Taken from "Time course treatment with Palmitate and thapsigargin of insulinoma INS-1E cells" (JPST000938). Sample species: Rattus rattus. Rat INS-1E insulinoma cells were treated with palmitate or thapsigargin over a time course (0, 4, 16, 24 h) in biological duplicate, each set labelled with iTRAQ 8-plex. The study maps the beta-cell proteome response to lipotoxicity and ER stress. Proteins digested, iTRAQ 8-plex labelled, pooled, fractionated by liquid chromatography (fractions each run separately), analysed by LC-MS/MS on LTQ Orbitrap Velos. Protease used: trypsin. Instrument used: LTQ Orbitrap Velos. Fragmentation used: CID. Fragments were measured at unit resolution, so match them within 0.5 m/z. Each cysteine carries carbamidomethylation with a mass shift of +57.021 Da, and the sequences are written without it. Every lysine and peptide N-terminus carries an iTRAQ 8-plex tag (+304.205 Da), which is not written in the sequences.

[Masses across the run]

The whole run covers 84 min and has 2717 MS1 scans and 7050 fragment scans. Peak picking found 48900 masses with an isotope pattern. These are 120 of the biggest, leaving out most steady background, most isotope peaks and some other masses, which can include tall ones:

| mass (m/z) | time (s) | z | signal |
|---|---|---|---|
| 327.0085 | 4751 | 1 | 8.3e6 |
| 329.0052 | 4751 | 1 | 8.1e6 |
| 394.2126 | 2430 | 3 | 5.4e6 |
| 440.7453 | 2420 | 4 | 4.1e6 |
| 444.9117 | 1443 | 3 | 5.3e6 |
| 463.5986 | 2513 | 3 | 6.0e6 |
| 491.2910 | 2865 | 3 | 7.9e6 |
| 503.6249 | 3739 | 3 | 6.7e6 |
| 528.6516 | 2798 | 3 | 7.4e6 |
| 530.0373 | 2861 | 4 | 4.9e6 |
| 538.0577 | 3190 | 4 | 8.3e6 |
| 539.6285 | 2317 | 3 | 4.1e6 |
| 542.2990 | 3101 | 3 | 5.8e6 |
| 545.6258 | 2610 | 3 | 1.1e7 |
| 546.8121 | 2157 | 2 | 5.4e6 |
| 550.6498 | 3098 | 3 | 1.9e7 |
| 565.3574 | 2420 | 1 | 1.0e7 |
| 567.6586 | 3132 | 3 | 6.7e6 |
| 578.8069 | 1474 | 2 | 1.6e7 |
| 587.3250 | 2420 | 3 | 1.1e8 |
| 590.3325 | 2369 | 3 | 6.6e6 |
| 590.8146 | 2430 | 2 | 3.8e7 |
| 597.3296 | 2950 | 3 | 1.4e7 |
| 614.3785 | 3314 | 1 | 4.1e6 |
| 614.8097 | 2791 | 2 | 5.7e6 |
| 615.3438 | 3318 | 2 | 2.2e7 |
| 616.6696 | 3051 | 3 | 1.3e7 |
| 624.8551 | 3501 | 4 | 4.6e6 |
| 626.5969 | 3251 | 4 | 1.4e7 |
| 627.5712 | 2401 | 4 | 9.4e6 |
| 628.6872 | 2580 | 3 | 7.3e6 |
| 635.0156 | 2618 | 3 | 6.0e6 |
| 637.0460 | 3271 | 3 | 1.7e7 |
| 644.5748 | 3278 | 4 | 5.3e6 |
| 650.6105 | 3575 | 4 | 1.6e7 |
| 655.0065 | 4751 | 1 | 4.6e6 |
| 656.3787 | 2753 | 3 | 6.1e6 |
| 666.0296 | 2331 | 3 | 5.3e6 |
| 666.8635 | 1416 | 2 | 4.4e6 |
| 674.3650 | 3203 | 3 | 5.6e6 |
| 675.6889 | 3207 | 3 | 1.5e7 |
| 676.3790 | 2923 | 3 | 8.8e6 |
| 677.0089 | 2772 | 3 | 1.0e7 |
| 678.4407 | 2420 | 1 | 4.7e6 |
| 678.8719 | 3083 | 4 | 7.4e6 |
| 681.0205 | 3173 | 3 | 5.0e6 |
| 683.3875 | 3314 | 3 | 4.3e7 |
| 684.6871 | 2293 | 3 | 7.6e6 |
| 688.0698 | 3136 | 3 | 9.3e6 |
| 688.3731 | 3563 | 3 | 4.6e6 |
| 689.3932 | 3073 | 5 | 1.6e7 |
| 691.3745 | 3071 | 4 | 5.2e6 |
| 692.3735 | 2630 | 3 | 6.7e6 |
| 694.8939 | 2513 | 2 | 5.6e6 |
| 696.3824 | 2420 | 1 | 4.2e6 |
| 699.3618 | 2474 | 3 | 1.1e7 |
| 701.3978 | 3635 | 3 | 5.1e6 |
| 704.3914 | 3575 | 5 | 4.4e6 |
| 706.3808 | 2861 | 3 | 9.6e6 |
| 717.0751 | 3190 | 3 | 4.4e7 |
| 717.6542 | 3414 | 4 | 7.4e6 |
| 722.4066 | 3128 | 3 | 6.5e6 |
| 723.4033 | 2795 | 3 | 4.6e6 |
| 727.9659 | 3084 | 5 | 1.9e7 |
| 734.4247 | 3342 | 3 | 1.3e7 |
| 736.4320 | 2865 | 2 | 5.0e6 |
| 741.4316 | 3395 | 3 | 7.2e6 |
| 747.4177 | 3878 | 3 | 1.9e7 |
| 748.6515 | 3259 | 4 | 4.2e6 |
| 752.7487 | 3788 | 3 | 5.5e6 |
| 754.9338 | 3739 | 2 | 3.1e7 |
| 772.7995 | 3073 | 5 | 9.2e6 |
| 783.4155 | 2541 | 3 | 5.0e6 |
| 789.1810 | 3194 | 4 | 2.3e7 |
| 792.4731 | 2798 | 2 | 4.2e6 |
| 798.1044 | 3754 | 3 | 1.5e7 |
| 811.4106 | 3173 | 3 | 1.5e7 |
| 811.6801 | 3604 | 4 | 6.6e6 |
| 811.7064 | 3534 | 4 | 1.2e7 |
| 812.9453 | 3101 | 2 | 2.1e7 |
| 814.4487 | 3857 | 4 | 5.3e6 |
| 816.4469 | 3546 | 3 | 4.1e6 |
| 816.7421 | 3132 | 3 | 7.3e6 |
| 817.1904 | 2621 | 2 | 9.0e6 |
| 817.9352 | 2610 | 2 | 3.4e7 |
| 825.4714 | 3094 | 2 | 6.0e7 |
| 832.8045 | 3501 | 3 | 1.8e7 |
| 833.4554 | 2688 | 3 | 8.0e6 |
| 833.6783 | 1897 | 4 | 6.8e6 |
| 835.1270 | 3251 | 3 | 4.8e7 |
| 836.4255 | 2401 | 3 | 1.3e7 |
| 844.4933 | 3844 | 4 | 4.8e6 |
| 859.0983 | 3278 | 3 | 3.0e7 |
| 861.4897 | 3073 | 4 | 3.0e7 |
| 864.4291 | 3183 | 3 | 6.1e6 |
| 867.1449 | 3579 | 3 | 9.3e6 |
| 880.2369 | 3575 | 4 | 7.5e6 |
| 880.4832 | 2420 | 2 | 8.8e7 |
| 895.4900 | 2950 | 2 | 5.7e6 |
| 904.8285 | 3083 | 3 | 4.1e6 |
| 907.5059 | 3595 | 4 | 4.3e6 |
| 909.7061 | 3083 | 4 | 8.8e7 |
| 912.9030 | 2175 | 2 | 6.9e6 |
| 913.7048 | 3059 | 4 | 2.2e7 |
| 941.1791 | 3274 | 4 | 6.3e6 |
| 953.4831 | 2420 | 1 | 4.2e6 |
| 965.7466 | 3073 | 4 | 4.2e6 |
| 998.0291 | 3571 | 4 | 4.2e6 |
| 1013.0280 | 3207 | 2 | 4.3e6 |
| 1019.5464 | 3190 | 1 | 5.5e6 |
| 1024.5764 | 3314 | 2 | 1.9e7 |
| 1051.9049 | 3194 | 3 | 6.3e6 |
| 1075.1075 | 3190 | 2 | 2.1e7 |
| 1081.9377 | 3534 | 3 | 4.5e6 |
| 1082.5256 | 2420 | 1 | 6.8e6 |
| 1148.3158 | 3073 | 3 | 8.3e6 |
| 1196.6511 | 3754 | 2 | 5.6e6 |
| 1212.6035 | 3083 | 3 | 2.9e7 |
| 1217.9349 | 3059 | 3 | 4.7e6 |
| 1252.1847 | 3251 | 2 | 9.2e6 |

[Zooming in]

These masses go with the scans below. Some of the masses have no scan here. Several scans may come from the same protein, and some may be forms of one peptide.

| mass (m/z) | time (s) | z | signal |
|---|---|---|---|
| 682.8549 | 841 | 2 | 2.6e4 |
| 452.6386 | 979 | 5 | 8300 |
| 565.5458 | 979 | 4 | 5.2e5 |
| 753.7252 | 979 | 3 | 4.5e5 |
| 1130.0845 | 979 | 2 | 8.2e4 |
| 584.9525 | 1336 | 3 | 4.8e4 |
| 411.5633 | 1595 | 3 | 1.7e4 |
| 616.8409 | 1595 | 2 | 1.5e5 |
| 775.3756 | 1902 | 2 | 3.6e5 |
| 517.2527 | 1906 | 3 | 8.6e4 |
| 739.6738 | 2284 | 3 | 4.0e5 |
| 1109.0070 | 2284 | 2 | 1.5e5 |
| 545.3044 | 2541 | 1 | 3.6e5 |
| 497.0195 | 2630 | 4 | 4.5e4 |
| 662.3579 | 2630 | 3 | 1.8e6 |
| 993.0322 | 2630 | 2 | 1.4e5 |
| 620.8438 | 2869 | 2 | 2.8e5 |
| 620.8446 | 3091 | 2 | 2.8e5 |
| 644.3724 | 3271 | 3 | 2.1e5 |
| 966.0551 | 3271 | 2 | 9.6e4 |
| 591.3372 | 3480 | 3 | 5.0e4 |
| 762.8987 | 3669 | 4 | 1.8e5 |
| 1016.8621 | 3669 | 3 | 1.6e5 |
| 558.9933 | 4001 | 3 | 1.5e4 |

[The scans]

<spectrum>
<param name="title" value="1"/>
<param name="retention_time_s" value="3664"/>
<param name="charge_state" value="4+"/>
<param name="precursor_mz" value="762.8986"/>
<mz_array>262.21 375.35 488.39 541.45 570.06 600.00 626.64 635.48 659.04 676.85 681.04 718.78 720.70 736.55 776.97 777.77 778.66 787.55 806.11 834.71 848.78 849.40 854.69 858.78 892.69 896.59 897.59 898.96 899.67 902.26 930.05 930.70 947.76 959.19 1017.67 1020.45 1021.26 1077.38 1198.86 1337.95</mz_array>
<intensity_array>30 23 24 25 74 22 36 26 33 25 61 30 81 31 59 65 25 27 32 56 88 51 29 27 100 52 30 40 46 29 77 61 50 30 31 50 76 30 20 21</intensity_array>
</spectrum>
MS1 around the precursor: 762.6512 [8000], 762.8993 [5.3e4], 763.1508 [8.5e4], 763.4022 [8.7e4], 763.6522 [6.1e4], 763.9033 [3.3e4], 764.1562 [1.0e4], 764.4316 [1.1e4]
Candidate peptides: {"SKEVSDGENLEQDLCTFLISR": 0.99}
Protein: Phosphatidylinositol 3-kinase catalytic subunit type 3 (Pik3c3, O88763, Rattus norvegicus)
Matched peaks:
ion	m/z
y2	262.21
y3	375.35
y4	488.39
y5	635.48
y6	736.55
y7	896.59
y10(2+)	626.64
b9(2+)	777.77
b10(2+)	834.71
b11(2+)	898.96
b13(2+)	1020.45
b14(2+)	1077.38
b18(2+)	1337.95
b16-H2O(2+)	1198.86
y7 iso1	897.59

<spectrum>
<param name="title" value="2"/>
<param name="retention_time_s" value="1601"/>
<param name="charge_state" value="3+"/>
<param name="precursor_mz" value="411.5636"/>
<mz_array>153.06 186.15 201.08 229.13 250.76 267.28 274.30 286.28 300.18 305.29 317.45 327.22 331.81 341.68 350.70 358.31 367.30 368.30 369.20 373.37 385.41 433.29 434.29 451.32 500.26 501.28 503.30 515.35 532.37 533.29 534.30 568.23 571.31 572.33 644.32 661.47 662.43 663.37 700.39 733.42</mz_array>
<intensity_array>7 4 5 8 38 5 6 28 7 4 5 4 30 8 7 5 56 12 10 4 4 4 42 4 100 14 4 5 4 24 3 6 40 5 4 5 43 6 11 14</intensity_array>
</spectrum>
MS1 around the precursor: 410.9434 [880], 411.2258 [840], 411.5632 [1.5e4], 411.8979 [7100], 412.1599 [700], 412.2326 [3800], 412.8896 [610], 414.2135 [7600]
Candidate peptides: {"EVEAPEVR": 0.99}
Protein: Trafficking protein particle complex subunit 14 (Trappc14, A0A0G2KAX2, Rattus norvegicus)
Matched peaks:
ion	m/z
y2	274.30
y4	500.26
y4(2+)	250.76
y5	571.31
y5(2+)	286.28
y6	700.39
y6(2+)	350.70
b1	434.29
b2	533.29
b3	662.43
b3(2+)	331.81
b4	733.42
b4(2+)	367.30
y6-H2O(2+)	341.68
b2-H2O	515.35
b3-H2O	644.32
b4-H2O(2+)	358.31
y4 iso1	501.28
b2 iso1	534.30
y5 iso1	572.33
b3 iso1	663.37

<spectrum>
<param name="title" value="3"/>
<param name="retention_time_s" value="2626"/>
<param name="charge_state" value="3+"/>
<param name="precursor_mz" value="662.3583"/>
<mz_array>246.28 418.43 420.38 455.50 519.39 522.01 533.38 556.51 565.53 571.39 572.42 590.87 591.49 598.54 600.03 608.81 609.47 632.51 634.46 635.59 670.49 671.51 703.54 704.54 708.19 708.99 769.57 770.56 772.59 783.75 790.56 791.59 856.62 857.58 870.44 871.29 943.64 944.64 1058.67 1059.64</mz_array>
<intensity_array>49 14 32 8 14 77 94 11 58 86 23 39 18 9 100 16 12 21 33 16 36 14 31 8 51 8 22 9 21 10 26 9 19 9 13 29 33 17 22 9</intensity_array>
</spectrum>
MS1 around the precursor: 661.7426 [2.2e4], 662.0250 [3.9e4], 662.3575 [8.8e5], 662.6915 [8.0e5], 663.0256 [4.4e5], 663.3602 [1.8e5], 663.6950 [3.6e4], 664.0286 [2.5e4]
Candidate peptides: {"DVLASHDSSVVPLDAR": 0.99}
Protein: Conserved oligomeric Golgi complex subunit 6 (Cog6, Q68FP9, Rattus norvegicus)
Matched peaks:
ion	m/z
y2	246.28
y5	571.39
y6	670.49
y7	769.57
y8	856.62
y9	943.64
y10	1058.67
y11(2+)	598.54
y15(2+)	783.75
b1	420.38
b2	519.39
b3	632.51
b4	703.54
b5	790.56
b7(2+)	522.01
b8(2+)	565.53
b9(2+)	608.81
b11(2+)	708.19
b14(2+)	870.44
b5-H2O	772.59
b8-H2O(2+)	556.51
b9-H2O(2+)	600.03
y5 iso1	572.42
y6 iso1	671.51
b4 iso1	704.54
y7 iso1	770.56
b5 iso1	791.59
y8 iso1	857.58
y9 iso1	944.64
y10 iso1	1059.64

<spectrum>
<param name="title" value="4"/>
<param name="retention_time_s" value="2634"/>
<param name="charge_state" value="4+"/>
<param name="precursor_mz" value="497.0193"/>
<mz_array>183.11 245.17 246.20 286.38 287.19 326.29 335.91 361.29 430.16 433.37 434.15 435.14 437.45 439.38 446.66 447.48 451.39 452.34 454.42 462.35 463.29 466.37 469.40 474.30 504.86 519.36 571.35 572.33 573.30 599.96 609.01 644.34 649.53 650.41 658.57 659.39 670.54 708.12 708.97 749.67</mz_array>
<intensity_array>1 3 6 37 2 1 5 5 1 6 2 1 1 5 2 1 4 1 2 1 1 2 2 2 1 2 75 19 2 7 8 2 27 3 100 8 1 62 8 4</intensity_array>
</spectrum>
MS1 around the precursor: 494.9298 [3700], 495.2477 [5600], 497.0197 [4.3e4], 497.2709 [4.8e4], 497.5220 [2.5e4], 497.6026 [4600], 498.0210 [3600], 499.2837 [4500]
Same neutral mass as scan 3, at another charge and at about the same time. Shared peaks include that scan's b9(2+), b11(2+), y2 and y5.
Candidate peptides: {"DVLASHDSSVVPLDAR": 0.99}
Protein: Conserved oligomeric Golgi complex subunit 6 (Cog6, Q68FP9, Rattus norvegicus)
Matched peaks:
ion	m/z
y2	246.20
y3	361.29
y5	571.35
y5(2+)	286.38
y6(2+)	335.91
b9(2+)	609.01
b10(2+)	658.57
b11(2+)	708.12
b9-H2O(2+)	599.96
b10-H2O(2+)	649.53
y5 iso1	572.33

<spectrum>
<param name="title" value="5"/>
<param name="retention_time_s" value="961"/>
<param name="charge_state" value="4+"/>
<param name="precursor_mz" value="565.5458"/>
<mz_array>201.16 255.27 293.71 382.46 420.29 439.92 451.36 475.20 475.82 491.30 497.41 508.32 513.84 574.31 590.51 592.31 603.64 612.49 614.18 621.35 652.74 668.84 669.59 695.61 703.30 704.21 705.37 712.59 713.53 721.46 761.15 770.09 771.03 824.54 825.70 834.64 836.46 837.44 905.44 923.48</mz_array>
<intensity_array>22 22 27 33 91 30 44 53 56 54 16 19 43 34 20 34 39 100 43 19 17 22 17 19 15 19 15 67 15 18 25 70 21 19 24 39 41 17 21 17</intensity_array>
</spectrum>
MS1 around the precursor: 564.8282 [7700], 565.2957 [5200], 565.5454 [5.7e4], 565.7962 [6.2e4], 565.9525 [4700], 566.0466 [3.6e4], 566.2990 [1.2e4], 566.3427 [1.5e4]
Candidate peptides: {"DATEDSITEDDKRR": 0.99}
Protein: Overexpressed in colon carcinoma 1 protein homolog (P0CD96, Rattus norvegicus)
Matched peaks:
ion	m/z
y3(2+)	382.46
y4(2+)	439.92
y5(2+)	497.41
y7(2+)	612.49
y8(2+)	668.84
y9(2+)	712.59
y10(2+)	770.09
y10(3+)	513.84
y11(2+)	834.64
y12(3+)	590.51
y13(3+)	614.18
b1	420.29
b2	491.30
b3	592.31
b4	721.46
b5	836.46
b6	923.48
y10-H2O(2+)	761.15
y11-H2O(2+)	825.70
b3-H2O	574.31
b6-H2O	905.44
b4-H2O or y9-H2O(2+)	703.30
b5 iso1	837.44

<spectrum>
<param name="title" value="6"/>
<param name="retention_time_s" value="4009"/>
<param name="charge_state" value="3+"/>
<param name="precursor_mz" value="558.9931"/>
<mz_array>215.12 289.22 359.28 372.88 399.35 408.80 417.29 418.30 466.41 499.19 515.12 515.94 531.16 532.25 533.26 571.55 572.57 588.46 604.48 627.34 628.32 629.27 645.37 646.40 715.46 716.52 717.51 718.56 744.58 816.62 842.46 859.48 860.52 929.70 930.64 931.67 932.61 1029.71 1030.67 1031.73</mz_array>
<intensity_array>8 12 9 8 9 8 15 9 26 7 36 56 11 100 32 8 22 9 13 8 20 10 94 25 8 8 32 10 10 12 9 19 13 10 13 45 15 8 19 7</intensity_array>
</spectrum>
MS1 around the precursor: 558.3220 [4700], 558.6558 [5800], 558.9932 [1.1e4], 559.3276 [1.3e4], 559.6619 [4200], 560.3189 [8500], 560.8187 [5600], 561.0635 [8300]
Candidate peptides: {"IIDVDALRFH[Oxidation]R": 0.45}
Protein: KIAA1671 homolog (Kiaa1671, A0A0G2JZ88, Rattus norvegicus), if the peptide is right
Matched peaks:
ion	m/z
y5	744.58
y5(2+)	372.88
y7	930.64
y8	1029.71
y8(2+)	515.12
b6	931.67
b3-H2O	628.32
b5-H2O	842.46
a4	717.51
b3-H2O iso1	629.27
b6 iso1	932.61

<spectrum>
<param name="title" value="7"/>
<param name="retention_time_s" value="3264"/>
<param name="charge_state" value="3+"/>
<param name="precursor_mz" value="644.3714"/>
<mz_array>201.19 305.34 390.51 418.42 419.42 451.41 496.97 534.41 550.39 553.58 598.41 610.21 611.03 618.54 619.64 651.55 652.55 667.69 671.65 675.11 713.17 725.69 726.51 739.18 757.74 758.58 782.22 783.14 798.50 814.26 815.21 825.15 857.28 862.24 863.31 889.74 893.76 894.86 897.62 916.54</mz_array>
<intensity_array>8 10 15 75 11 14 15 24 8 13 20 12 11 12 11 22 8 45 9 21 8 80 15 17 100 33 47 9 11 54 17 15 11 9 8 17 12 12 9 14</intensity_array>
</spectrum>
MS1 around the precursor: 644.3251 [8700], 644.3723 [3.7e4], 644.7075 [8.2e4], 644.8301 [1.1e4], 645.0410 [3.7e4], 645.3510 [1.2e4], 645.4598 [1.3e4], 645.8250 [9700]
Candidate peptides: {"IPDQLVILDM[Oxidation]K plus a sodium ion in place of a proton (+21.982 Da), site not determined": 0.90}
Protein: Transmembrane emp24 domain-containing protein 10 (Tmed10, Q63584, Rattus norvegicus)
Matched peaks:
ion	m/z
y1	451.41
y2	598.41
y10(2+)	757.74
b1	418.42
b5	893.76
b6(2+)	496.97
b7(2+)	553.58
b8(2+)	610.21
b9(2+)	667.69
b1 iso1	419.42

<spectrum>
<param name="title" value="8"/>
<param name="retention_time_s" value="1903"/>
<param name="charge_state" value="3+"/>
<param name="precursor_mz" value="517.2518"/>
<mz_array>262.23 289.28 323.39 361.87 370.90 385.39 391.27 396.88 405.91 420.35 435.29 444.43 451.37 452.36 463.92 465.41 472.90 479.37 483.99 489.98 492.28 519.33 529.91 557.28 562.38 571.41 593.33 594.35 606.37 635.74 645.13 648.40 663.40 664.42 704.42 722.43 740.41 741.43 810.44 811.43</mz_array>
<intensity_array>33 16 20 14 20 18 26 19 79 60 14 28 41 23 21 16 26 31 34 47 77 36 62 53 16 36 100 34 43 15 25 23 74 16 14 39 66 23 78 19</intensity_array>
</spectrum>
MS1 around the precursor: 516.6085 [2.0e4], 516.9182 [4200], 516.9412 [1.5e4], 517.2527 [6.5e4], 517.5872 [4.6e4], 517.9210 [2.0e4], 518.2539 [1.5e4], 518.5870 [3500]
Candidate peptides: {"DVSGM[Oxidation]FTTESR": 0.99}
Protein: Cleavage and polyadenylation specific factor 1 (Cpsf1, A0A0G2JYV2, Rattus norvegicus)
Matched peaks:
ion	m/z
y2	262.23
y3	391.27
y4	492.28
y5	593.33
y6	740.41
y6(2+)	370.90
y7(2+)	444.43
y8(2+)	472.90
b1	420.35
b2	519.33
b3	606.37
b4	663.40
b5	810.44
b5(2+)	405.91
b6(2+)	479.37
b7(2+)	529.91
b9(2+)	645.13
y6-H2O(2+)	361.87
y7-H2O(2+)	435.29
y8-H2O(2+)	463.92
b5-H2O(2+)	396.88
b8-H2O(2+)	571.41
y5 iso1	594.35
b4 iso1	664.42
y6 iso1	741.43
b5 iso1	811.43

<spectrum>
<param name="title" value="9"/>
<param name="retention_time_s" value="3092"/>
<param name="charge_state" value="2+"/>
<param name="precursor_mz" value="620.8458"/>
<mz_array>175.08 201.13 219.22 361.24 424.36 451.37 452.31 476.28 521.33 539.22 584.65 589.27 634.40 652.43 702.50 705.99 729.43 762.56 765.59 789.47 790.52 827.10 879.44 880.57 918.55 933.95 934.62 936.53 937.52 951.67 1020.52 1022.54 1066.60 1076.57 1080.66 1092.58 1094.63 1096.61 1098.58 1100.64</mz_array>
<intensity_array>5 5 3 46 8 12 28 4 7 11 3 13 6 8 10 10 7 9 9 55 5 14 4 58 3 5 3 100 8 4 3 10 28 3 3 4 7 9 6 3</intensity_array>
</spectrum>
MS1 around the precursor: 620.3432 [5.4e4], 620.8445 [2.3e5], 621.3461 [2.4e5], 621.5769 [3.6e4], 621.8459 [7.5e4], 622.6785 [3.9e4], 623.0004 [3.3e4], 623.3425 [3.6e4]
Candidate peptides: {"FSILDADR": 0.99}
Protein: Phospholipid scramblase 3 (Plscr3, Q6QBQ4, Rattus norvegicus)
Matched peaks:
ion	m/z
y1	175.08
y3	361.24
y4	476.28
y5	589.27
y6	702.50
y7	789.47
b1	452.31
b2	539.22
b3	652.43
b4	765.59
b5	880.57
b6	951.67
b7	1066.60
b2-H2O	521.33
b3-H2O	634.40
a1	424.36
y7 iso1	790.52

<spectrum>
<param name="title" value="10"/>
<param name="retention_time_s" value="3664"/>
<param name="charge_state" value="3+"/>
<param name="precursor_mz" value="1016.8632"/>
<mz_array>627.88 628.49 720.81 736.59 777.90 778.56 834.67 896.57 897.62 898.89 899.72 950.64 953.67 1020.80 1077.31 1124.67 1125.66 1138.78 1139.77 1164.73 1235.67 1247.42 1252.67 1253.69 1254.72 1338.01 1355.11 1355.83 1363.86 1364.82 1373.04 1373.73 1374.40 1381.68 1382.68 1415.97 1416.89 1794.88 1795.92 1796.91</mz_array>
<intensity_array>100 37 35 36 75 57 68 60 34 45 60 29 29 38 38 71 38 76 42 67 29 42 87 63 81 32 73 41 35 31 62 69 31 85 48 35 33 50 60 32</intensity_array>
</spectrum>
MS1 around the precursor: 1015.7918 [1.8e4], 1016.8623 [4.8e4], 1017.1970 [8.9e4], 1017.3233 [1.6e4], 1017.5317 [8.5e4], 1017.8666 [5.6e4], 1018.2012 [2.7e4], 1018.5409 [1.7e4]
Same neutral mass as scan 1, at another charge and at about the same time. Recurring here: scan 1's b9(2+), b10(2+), b11(2+), b13(2+), b14(2+), b18(2+), y6 and y7.
Candidate peptides: {"SKEVSDGENLEQDLCTFLISR": 0.99}
Protein: Phosphatidylinositol 3-kinase catalytic subunit type 3 (Pik3c3, O88763, Rattus norvegicus)
Matched peaks:
ion	m/z
y6	736.59
y7	896.57
y9	1124.67
y10	1252.67
y11	1381.68
y15	1794.88
b3	953.67
b6	1254.72
b6(2+)	627.88
b9(2+)	777.90
b10(2+)	834.67
b11(2+)	898.89
b13(2+)	1020.80
b14(2+)	1077.31
b18(2+)	1338.01
y10-NH3	1235.67
y7 iso1	897.62
y9 iso1	1125.66
y10 iso1	1253.69
y11 iso1	1382.68
y15 iso1	1795.92

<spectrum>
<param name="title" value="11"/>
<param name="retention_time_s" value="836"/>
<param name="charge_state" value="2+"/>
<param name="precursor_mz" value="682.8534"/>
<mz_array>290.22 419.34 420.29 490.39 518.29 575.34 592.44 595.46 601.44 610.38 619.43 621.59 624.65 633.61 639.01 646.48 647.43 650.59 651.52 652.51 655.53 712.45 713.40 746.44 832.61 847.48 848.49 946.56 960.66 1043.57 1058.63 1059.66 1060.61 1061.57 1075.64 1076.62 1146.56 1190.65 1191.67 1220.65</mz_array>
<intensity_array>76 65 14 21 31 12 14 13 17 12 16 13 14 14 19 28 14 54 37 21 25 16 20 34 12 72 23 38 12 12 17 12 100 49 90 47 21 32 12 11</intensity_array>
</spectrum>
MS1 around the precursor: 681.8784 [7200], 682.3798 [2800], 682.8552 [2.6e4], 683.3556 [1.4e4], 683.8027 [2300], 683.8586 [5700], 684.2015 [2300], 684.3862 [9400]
Candidate peptides: not identified

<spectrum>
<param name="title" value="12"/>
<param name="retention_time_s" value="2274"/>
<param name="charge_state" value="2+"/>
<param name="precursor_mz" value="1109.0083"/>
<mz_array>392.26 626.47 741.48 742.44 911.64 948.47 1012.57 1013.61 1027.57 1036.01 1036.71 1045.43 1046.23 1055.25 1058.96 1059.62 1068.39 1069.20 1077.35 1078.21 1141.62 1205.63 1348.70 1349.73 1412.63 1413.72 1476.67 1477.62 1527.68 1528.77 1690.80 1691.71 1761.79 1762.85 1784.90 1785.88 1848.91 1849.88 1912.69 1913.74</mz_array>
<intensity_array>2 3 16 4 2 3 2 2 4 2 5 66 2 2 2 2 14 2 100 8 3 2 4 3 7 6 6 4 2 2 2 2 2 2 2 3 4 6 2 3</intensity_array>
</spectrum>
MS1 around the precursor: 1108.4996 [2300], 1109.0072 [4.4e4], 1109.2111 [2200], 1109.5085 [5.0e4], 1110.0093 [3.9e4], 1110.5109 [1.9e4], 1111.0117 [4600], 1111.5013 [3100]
Candidate peptides: {"SAYDSTM[Oxidation]ETM[Oxidation]NYAQIR": 0.90}
Protein: ATP-citrate synthase (Acly, P16638, Rattus norvegicus)
Matched peaks:
ion	m/z
y8	1012.57
y9	1141.62
y12	1476.67
b1	392.26
b3	626.47
b4	741.48
b8	1205.63
b7-NH3	1059.62
b13-NH3	1784.90
b4 iso1	742.44
y8 iso1	1013.61
y12 iso1	1477.62

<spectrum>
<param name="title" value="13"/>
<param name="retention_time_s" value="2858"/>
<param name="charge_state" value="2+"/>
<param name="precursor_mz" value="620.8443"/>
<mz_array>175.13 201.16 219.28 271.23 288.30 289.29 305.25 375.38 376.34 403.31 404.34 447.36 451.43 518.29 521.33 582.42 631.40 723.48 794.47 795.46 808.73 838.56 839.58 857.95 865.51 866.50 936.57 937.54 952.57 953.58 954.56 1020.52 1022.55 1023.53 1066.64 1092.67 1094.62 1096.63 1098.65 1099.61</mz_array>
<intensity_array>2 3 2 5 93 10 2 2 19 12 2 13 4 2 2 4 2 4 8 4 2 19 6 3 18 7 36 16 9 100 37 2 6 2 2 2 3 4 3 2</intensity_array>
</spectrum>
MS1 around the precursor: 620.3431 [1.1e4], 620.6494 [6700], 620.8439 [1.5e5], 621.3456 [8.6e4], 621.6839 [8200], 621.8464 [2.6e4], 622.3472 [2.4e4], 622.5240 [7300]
Candidate peptides: {"AAYLDDLR": 0.99}
Protein: Geranylgeranyl transferase type-2 subunit alpha (Rabggta, Q08602, Rattus norvegicus)
Matched peaks:
ion	m/z
y1	175.13
y2	288.30
y3	403.31
y4	518.29
y5	631.40
y6	794.47
y7	865.51
b1	376.34
b2	447.36
b4	723.48
b5	838.56
b6	953.58
b7	1066.64
y2-NH3	271.23
a3	582.42
y3 iso1	404.34
y6 iso1	795.46
b5 iso1	839.58
y7 iso1	866.50
b6 iso1	954.56

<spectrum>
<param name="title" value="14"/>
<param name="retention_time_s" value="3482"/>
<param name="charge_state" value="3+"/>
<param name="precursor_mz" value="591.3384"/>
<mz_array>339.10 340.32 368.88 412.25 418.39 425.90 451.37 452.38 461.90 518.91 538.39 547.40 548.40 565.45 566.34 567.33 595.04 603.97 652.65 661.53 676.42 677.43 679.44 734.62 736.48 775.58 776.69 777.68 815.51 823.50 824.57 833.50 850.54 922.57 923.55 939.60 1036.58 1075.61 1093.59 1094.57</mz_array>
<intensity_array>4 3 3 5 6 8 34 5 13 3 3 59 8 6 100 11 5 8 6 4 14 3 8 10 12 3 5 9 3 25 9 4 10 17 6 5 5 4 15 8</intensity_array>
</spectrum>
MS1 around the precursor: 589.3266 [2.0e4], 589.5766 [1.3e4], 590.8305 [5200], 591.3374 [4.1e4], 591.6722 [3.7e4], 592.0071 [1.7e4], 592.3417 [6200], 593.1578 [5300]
Candidate peptides: {"LEEFVNGLDK": 0.99}
Protein: Regulation of nuclear pre-mRNA domain containing 2 (Rprd2, A0A0G2JTD1, Rattus norvegicus)
Matched peaks:
ion	m/z
y1	451.37
y2	566.34
y3	679.44
y4	736.48
y4(2+)	368.88
y5	850.54
y5(2+)	425.90
b1	418.39
b3	676.42
b4	823.50
b5	922.57
b5(2+)	461.90
b6	1036.58
b6(2+)	518.91
b7	1093.59
b8(2+)	603.97
y5-NH3	833.50
b7-H2O	1075.61
b7-H2O(2+)	538.39
b8-H2O(2+)	595.04
b2 or b7(2+)	547.40
y1 iso1	452.38
y2 iso1	567.33
b3 iso1	677.43
b4 iso1	824.57
b5 iso1	923.55
b7 iso1	1094.57

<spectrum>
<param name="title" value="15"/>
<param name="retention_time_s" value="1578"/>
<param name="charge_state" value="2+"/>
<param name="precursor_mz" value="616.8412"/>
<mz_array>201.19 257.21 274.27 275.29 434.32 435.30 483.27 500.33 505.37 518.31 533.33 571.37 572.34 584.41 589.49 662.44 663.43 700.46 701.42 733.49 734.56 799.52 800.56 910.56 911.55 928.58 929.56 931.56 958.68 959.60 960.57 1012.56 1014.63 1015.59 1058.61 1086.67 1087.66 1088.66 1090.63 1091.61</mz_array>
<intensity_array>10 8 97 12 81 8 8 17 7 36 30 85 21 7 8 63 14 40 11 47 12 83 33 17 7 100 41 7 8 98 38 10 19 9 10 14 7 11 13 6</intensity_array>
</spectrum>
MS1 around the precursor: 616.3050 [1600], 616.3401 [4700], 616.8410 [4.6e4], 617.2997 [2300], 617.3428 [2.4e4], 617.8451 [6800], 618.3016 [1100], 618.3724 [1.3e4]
Same neutral mass as scan 2, at another charge and at about the same time. Shared peaks include scan 2's b1, b2, b3, b4, y2, y4, y5 and y6.
Candidate peptides: {"EVEAPEVR": 0.99}
Protein: Trafficking protein particle complex subunit 14 (Trappc14, A0A0G2KAX2, Rattus norvegicus)
Matched peaks:
ion	m/z
y2	274.27
y4	500.33
y5	571.37
y6	700.46
y7	799.52
b1	434.32
b2	533.33
b3	662.44
b4	733.49
b6	959.60
b7	1058.61
y2-NH3	257.21
y4-NH3	483.27
a2	505.37
a6	931.56
b1 iso1	435.30
y5 iso1	572.34
b3 iso1	663.43
y6 iso1	701.42
b4 iso1	734.56
y7 iso1	800.56
b6 iso1	960.57

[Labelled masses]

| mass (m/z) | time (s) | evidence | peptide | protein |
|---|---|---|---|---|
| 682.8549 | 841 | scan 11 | no label | - |
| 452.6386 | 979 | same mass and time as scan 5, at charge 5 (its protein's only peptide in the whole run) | DATEDSITEDDKRR | Overexpressed in colon carcinoma 1 protein homolog (P0CD96) (rests on one peptide) |
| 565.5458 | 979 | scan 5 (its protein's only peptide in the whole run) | DATEDSITEDDKRR | Overexpressed in colon carcinoma 1 protein homolog (P0CD96) (rests on one peptide) |
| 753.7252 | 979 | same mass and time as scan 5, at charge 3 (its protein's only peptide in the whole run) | DATEDSITEDDKRR | Overexpressed in colon carcinoma 1 protein homolog (P0CD96) (rests on one peptide) |
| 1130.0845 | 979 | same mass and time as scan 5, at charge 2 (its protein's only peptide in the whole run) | DATEDSITEDDKRR | Overexpressed in colon carcinoma 1 protein homolog (P0CD96) (rests on one peptide) |
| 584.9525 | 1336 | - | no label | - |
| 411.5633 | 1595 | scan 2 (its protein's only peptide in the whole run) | EVEAPEVR | Trappc14 (rests on one peptide) |
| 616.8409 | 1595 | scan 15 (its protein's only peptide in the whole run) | EVEAPEVR | Trappc14 (rests on one peptide) |
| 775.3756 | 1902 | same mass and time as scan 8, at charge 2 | DVSGM[Oxidation]FTTESR | Cpsf1 |
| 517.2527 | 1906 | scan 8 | DVSGM[Oxidation]FTTESR | Cpsf1 |
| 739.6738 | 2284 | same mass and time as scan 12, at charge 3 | SAYDSTM[Oxidation]ETM[Oxidation]NYAQIR | Acly |
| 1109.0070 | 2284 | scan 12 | SAYDSTM[Oxidation]ETM[Oxidation]NYAQIR | Acly |
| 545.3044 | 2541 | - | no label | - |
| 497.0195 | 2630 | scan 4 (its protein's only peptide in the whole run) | DVLASHDSSVVPLDAR | Cog6 (rests on one peptide) |
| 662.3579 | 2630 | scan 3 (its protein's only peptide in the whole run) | DVLASHDSSVVPLDAR | Cog6 (rests on one peptide) |
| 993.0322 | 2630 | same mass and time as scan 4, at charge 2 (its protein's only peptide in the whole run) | DVLASHDSSVVPLDAR | Cog6 (rests on one peptide) |
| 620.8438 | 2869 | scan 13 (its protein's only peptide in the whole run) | AAYLDDLR | Rabggta (rests on one peptide) |
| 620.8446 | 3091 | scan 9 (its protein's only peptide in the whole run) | FSILDADR | Plscr3 (rests on one peptide) |
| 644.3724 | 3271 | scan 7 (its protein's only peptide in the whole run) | IPDQLVILDM[Oxidation]K with a sodium ion in place of a proton (+21.982 Da) (unlocalised) | Tmed10 (rests on one peptide) |
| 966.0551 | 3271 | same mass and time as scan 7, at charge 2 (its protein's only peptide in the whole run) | IPDQLVILDM[Oxidation]K + a sodium ion in place of a proton (+21.982 Da) (site open) | Tmed10 (rests on one peptide) |
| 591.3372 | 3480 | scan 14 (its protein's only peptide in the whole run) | LEEFVNGLDK | Rprd2 (rests on one peptide) |
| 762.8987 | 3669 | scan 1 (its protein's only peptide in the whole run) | SKEVSDGENLEQDLCTFLISR | Pik3c3 (rests on one peptide) |
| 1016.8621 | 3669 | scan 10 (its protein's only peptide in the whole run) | SKEVSDGENLEQDLCTFLISR | Pik3c3 (rests on one peptide) |
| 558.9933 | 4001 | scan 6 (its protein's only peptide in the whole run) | IIDVDALRFH[Oxidation]R (only a guess) | KIAA1671 homolog (A0A0G2JZ88), if the peptide is right (rests on one peptide) |